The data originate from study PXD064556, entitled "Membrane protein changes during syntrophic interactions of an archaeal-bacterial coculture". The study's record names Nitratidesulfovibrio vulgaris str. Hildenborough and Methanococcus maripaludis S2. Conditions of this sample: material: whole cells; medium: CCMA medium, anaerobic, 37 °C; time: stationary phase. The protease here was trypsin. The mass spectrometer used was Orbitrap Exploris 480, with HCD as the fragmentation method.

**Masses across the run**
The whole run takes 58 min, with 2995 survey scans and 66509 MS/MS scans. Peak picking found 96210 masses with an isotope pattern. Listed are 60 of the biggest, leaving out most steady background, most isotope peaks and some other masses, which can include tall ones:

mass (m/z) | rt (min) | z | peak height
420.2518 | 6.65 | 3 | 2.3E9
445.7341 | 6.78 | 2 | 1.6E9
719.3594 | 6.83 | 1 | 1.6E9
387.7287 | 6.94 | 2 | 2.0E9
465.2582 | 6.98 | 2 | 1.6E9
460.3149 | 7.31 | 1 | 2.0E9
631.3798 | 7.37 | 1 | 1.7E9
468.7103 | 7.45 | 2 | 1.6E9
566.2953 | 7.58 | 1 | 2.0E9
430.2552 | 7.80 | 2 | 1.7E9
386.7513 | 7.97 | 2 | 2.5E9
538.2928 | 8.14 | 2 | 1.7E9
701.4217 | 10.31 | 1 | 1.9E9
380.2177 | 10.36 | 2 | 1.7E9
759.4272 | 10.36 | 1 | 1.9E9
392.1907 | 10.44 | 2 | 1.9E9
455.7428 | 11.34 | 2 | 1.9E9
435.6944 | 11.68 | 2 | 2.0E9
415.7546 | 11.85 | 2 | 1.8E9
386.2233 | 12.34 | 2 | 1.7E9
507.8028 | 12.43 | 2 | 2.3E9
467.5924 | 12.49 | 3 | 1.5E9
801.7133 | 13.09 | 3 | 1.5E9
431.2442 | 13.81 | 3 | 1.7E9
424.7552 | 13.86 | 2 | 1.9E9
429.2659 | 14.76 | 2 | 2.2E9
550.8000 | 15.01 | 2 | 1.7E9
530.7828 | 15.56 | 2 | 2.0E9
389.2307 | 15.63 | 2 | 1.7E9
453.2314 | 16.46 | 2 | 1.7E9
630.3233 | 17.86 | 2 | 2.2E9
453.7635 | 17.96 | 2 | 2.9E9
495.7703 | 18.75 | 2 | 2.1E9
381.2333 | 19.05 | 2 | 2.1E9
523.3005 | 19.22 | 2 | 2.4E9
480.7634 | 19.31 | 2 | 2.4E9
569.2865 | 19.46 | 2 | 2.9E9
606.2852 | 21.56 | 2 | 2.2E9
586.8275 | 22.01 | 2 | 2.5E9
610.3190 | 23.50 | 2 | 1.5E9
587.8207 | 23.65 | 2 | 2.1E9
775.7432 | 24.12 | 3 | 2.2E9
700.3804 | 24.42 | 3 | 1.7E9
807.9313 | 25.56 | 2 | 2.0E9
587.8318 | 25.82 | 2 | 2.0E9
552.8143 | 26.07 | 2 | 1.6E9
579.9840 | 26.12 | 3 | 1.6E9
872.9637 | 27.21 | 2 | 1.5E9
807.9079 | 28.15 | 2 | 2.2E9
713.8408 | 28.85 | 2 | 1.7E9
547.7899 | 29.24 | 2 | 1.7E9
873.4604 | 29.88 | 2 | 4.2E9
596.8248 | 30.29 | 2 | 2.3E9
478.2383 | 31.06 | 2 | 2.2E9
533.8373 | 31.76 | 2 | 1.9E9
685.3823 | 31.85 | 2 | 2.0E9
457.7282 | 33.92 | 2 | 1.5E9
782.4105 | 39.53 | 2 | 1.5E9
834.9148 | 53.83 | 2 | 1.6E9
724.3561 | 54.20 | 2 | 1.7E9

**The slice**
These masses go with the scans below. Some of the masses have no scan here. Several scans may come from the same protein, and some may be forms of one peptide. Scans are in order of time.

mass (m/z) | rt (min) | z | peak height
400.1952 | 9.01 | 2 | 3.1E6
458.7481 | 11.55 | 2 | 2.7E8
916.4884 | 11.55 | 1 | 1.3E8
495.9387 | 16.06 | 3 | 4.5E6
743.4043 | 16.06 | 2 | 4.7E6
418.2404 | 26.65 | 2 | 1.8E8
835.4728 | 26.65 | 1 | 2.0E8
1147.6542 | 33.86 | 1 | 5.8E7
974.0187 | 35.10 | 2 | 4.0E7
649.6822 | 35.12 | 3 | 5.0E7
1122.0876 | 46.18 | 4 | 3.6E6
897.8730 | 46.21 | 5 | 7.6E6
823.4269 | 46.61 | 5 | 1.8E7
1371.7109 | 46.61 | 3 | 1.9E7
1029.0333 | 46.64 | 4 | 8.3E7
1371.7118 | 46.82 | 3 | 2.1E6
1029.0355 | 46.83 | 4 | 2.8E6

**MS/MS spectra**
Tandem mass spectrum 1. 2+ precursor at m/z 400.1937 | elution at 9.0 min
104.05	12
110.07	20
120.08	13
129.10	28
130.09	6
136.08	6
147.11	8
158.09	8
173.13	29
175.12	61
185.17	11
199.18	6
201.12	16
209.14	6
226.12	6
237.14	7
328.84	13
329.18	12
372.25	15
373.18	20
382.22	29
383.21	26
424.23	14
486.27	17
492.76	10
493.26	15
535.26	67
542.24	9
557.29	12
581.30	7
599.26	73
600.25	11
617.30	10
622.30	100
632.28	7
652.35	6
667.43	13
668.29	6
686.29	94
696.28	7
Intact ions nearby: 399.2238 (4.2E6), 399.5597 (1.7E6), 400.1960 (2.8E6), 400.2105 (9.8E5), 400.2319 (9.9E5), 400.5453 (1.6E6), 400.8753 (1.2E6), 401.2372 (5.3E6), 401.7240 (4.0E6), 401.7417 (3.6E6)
Matched peaks:
mz,ion
622.30,y6-CH4SO
686.29,y6
599.26,y5
535.26,y5-CH4SO
175.12,y1
173.13,a2
201.12,b2
104.05,immonium M
542.24,y4
158.09,y1-NH3
668.29,y6-H2O
136.08,immonium Y
Sequence: LSGGM(+15.99)YR [secure]

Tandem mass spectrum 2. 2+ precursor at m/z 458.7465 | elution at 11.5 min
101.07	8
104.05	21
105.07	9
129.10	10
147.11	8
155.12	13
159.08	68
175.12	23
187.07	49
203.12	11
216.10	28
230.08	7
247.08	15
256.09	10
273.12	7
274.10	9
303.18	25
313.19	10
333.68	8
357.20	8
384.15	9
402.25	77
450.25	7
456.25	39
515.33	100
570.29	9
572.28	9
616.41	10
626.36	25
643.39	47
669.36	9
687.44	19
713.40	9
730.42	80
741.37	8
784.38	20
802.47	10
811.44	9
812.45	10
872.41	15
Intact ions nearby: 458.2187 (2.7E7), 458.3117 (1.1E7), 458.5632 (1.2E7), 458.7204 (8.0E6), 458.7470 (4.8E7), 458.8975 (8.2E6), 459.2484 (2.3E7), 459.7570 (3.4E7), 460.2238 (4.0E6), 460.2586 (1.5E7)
Matched peaks:
mz,ion
515.33,y4
730.42,y6
402.25,y3
159.08,a2
187.07,b2
643.39,y5
216.10,int(SQ)
626.36,y5-NH3
303.18,y2
175.12,y1
256.09,b3-H2O
713.40,y6-NH3
384.15,b4-H2O
274.10,b3
357.20,y6-NH3++
101.07,immonium Q
Sequence: DASQIVQR [secure]
Probable second peptide in the scan: MDVNPPDK, charge 2, m/z 458.22; its peaks: y1 147.11, b2 247.08, y4 456.25, y5 570.29, y6 669.36, y7 784.38

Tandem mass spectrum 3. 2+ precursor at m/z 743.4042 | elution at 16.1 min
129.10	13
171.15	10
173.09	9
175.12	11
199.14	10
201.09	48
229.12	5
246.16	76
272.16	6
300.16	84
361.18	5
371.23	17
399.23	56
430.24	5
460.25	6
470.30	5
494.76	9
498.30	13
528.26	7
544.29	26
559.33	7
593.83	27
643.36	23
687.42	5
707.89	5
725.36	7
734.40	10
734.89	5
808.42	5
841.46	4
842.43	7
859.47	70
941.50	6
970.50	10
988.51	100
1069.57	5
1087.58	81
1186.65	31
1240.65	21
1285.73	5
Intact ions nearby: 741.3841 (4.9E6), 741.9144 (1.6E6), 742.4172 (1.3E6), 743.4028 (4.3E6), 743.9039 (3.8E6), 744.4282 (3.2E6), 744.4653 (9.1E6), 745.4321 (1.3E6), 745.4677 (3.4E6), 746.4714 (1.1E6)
Matched peaks:
mz,ion
988.51,y9
300.16,b3
1087.58,y10
246.16,y2
859.47,y8
399.23,b4
201.09,b2
1186.65,y11
593.83,y11++
544.29,y10++
643.36,y12++
1240.65,b12
371.23,a4
498.30,b5
175.12,y1
970.50,y9-H2O
199.14,int(VV)
171.15,int(VV-CO)
734.40,parent-H2O++
173.09,a2
494.76,y9++
559.33,y5
842.43,y8-NH3
460.25,y4
272.16,a3
361.18,y3
430.24,y8++
734.89,parent-NH3++
470.30,a5
1069.57,y10-H2O
687.42,y6
707.89,y13++
841.46,y8-H2O
Sequence: AEVVVEN(+0.98)GKVVDAR [probable]

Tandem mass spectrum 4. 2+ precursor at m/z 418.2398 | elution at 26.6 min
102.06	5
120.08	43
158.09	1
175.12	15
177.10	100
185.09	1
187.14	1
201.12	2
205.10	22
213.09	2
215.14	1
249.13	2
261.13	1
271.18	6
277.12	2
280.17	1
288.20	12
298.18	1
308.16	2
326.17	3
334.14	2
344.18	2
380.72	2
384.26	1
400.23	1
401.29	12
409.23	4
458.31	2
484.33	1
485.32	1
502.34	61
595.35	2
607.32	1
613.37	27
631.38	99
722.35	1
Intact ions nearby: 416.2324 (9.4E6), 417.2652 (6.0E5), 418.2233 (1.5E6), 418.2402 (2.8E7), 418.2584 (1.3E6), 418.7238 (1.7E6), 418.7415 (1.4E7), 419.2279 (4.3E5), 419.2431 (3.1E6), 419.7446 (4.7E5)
Matched peaks:
mz,ion
177.10,a2
631.38,y5
502.34,y4
120.08,immonium F
613.37,y5-H2O
205.10,b2
175.12,y1
401.29,y3
288.20,y2
271.18,y2-NH3
102.06,immonium E
409.23,parent-H2O++
326.17,int(ETI-H2O)
380.72,y6-H2O++
249.13,int(FE-CO)
277.12,int(FE)
334.14,b3
344.18,int(ETI)
484.33,y4-H2O
485.32,y4-NH3
158.09,y1-NH3
187.14,int(TI-CO)
215.14,int(TI)
384.26,y3-NH3
Sequence: GFETILR [secure]

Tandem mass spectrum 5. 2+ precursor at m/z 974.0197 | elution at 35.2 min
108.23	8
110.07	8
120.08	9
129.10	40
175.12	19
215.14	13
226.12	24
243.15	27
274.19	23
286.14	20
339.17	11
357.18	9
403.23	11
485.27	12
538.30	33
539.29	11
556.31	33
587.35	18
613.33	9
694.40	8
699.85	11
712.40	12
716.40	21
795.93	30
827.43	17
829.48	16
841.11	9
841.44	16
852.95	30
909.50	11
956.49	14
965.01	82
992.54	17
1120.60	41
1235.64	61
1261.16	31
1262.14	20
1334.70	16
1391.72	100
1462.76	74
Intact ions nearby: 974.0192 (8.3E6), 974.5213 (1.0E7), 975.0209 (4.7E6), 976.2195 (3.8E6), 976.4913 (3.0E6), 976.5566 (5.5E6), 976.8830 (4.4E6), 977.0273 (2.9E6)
Matched peaks:
mz,ion
1391.72,y12
965.01,parent-H2O++
1462.76,y13
1235.64,y10
1120.60,y9
556.31,b5
538.30,b5-H2O
795.93,y14++
852.95,y15++
243.15,int(NK)
274.19,y2
716.40,y6
175.12,y1
587.35,y5
827.43,b8
992.54,y8
829.48,y7
1334.70,y11
215.14,a2
485.27,b4
712.40,b7
403.23,y3
339.17,b3-H2O
909.50,y16++
613.33,b6
357.18,b3
694.40,b7-H2O
Sequence: ELNKAGVDQYIEALEVR [secure]

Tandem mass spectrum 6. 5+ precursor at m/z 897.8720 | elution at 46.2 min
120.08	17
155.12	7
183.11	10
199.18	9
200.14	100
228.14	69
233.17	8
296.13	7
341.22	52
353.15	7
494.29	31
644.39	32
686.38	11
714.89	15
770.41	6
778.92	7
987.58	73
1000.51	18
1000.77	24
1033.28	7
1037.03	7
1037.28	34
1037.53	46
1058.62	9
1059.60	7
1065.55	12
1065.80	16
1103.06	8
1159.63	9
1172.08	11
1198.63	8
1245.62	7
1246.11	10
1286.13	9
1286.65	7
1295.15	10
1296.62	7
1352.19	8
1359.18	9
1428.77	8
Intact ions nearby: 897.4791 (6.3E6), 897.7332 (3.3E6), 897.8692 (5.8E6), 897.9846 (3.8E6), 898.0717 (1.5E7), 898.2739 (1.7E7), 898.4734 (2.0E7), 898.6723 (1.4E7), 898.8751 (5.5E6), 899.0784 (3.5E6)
Matched peaks:
mz,ion
200.14,a2
987.58,y8
228.14,b2
341.22,b3
644.39,y5
494.29,y8++
120.08,immonium F
714.89,y13++
686.38,y12++
1058.62,y9
1428.77,y13
778.92,y14++
770.41,y14-NH3++
Sequence: NLIFGANYLQSHILHFYHLSAQDFVQGPDTAPFVPRFPK [uncertain]

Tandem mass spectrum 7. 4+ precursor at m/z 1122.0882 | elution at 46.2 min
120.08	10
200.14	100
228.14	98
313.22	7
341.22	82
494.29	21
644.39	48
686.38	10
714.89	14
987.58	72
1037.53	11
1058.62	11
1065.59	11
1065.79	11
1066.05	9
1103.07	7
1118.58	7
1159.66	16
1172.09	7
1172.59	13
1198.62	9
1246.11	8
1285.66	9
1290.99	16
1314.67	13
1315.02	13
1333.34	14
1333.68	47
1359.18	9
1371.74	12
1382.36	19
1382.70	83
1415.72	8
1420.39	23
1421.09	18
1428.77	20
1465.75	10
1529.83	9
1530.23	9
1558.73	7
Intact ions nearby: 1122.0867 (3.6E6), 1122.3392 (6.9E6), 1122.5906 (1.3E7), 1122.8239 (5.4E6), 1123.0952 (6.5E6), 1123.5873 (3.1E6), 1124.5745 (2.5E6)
Matched peaks:
mz,ion
200.14,a2
228.14,b2
1382.70,y24++
341.22,b3
987.58,y8
644.39,y5
1333.68,b23-NH3++
494.29,y8++
1428.77,y13
1159.66,y10
714.89,y13++
1371.74,y12
1058.62,y9
120.08,immonium F
686.38,y12++
1415.72,b24++
313.22,a3
Sequence: NLIFGANYLQSHILHFYHLSAQDFVQGPDTAPFVPRFPK [probable]

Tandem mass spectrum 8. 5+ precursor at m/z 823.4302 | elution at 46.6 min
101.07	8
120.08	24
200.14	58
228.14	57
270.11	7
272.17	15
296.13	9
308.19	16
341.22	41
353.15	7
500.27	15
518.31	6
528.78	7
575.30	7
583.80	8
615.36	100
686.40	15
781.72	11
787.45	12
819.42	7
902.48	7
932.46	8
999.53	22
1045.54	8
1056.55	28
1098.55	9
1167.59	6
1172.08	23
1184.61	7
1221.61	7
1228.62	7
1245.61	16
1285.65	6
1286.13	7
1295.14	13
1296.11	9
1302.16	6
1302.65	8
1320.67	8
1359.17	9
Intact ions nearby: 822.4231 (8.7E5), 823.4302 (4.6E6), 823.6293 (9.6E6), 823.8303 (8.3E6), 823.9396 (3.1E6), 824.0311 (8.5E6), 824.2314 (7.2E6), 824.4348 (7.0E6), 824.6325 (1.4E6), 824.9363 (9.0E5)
Relative to scan 7, the neutral mass is about 372.21 Da lighter. Shared peaks include scan 7's b2 and b3. Shifted by that mass, divided by the ion's charge: that scan's y8 to 615.36 (y5 here), y8++ to 308.19 (y5++ here), y9 to 686.40 (y6 here), y10 to 787.45 (y7 here), y12 to 999.53 (y9 here).
Matched peaks:
mz,ion
615.36,y5
200.14,a2
228.14,b2
341.22,b3
1056.55,y10
120.08,immonium F
999.53,y9
308.19,y5++
272.17,y2
500.27,y9++
686.40,y6
787.45,y7
101.07,immonium Q
583.80,y11-H2O++
1184.61,y11
528.78,y10++
902.48,y8
270.11,int(GPD)
1167.59,y11-NH3
518.31,y4
Sequence: NLIFGANYLQSHILHFYHLSAQDFVQGPDTAPFVPR [probable]
Probable second peptide in the scan: LNVFGALEDLPMATR, charge 2, m/z 823.94; its peaks: y5 575.30, y8 932.46, y9 1045.54, y12 1320.67

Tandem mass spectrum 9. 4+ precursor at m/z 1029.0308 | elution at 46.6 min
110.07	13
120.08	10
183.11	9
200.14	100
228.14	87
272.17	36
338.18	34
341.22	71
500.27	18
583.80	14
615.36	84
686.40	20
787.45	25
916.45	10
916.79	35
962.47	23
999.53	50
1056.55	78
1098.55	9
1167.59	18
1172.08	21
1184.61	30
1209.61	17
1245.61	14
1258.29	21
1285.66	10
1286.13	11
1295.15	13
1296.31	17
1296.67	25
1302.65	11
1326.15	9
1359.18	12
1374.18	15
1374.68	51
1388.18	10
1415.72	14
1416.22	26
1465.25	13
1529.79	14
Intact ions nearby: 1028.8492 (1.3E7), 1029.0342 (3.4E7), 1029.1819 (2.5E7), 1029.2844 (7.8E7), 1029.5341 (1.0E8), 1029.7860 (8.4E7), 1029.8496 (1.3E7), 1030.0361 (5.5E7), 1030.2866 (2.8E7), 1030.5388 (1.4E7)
The same neutral mass as scan 8, in a different charge state and at about the same time. Shared peaks include scan 8's y2, y5, y6, y7, y9, y9++, y10 and y11.
Matched peaks:
mz,ion
200.14,a2
228.14,b2
615.36,y5
1056.55,y10
341.22,b3
999.53,y9
272.17,y2
338.18,int(SHI)
1184.61,y11
1416.22,b24++ isotope
787.45,y7
1258.29,y33+++
686.40,y6
1167.59,y11-NH3
500.27,y9++
583.80,y11-H2O++
1415.72,b24++
110.07,immonium H
1465.25,b25++
916.45,y17++
120.08,immonium F
Sequence: NLIFGANYLQSHILHFYHLSAQDFVQGPDTAPFVPR [probable]

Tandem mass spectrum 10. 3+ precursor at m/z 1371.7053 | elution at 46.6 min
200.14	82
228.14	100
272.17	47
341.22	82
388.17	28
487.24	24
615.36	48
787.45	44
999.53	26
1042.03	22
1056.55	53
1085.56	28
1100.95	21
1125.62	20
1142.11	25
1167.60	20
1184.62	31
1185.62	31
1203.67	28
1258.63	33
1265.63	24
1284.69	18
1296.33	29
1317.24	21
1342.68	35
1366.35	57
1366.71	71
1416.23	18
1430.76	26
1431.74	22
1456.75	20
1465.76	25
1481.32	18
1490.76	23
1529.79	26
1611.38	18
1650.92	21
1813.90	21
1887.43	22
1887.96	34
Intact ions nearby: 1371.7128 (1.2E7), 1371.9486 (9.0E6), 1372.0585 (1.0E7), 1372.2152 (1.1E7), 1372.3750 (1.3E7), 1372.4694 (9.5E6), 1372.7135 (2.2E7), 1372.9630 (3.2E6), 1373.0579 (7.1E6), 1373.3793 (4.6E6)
The same neutral mass as scan 9, in a different charge state and at about the same time. Recurring here: scan 9's b2, b3, y2, y5, y7, y9, y10 and y11.
Matched peaks:
mz,ion
228.14,b2
341.22,b3
200.14,a2
1056.55,y10
615.36,y5
272.17,y2
787.45,y7
1185.62,y11 isotope
1184.62,y11
999.53,y9
1813.90,y17-H2O
1167.60,y11-NH3
1456.75,b25-NH3++
Sequence: NLIFGANYLQSHILHFYHLSAQDFVQGPDTAPFVPR [probable]

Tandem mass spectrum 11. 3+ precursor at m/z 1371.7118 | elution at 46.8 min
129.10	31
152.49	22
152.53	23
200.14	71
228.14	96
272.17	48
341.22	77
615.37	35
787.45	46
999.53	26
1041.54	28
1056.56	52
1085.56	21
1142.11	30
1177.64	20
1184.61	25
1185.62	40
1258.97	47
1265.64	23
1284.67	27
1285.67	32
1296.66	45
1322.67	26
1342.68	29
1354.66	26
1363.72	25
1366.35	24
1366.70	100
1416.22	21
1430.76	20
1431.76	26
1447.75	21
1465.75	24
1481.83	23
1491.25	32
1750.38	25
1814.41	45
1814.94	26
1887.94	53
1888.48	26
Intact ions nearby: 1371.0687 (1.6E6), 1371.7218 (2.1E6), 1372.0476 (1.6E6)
The same neutral mass as scan 8, at another charge and at about the same time. Recurring here: scan 8's b2, b3, y2, y5, y7, y9, y10 and y11.
Matched peaks:
mz,ion
228.14,b2
341.22,b3
200.14,a2
1056.56,y10
272.17,y2
787.45,y7
615.37,y5
1041.54,y19++
1284.67,b22++
1431.76,y13 isotope
999.53,y9
1184.61,y11
1430.76,y13
Sequence: NLIFGANYLQSHILHFYHLSAQDFVQGPDTAPFVPR [probable]

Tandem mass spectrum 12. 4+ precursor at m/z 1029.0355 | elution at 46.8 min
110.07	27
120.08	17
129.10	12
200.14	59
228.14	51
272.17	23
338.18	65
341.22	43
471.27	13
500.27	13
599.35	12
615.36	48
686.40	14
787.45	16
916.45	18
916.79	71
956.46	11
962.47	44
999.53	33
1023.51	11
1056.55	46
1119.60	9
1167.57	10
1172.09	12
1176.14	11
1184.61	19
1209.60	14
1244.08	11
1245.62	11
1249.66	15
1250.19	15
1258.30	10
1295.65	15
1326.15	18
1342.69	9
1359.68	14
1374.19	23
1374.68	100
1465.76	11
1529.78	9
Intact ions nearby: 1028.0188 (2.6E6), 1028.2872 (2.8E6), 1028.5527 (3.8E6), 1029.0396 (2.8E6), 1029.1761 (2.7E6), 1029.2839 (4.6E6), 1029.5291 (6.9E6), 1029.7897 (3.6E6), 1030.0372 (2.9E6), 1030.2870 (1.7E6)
The same neutral mass as scan 11, in a different charge state and at about the same time. Recurring here: that scan's b2, b3, y2, y5, y7, y9, y10 and y11.
Matched peaks:
mz,ion
338.18,int(SHI)
200.14,a2
228.14,b2
615.36,y5
1056.55,y10
341.22,b3
999.53,y9
110.07,immonium H
272.17,y2
1184.61,y11
916.45,y17++
120.08,immonium F
787.45,y7
686.40,y6
500.27,y9++
1258.30,y33+++
Sequence: NLIFGANYLQSHILHFYHLSAQDFVQGPDTAPFVPR [probable]

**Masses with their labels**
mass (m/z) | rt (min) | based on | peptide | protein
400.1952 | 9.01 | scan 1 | LSGGM(+15.99)YR | hysA
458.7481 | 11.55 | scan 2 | DASQIVQR | hysA
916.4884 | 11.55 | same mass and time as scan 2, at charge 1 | DASQIVQR | hysA
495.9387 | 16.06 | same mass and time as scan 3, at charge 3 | AEVVVEN(+0.98)GKVVDAR | hysA
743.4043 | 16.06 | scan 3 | AEVVVEN(+0.98)GKVVDAR | hysA
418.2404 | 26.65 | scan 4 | GFETILR | hysA
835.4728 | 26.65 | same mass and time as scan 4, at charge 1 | GFETILR | hysA
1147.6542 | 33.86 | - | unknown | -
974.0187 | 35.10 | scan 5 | ELNKAGVDQYIEALEVR | hysA
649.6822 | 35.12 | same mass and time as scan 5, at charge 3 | ELNKAGVDQYIEALEVR | hysA
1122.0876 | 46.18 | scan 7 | NLIFGANYLQSHILHFYHLSAQDFVQGPDTAPFVPRFPK | hysA
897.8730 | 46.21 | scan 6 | NLIFGANYLQSHILHFYHLSAQDFVQGPDTAPFVPRFPK (uncertain) | hysA, if the peptide is right
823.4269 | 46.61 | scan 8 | NLIFGANYLQSHILHFYHLSAQDFVQGPDTAPFVPR | hysA
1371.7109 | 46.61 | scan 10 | NLIFGANYLQSHILHFYHLSAQDFVQGPDTAPFVPR | hysA
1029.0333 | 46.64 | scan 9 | NLIFGANYLQSHILHFYHLSAQDFVQGPDTAPFVPR | hysA
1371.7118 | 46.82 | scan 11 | NLIFGANYLQSHILHFYHLSAQDFVQGPDTAPFVPR | hysA
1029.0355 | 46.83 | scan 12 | NLIFGANYLQSHILHFYHLSAQDFVQGPDTAPFVPR | hysA

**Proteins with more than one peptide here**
- Scans 1, 2, 3, 4, 5, 7, 8, 9, 10, 11 and 12: 7 peptides of Periplasmic [NiFe] hydrogenase large subunit (hysA, Q72AS3, Nitratidesulfovibrio vulgaris). These scans cover residues 33-60, 66-73, 107-145 and 153-169 of its 510 residues. Scan 6 may belong here too.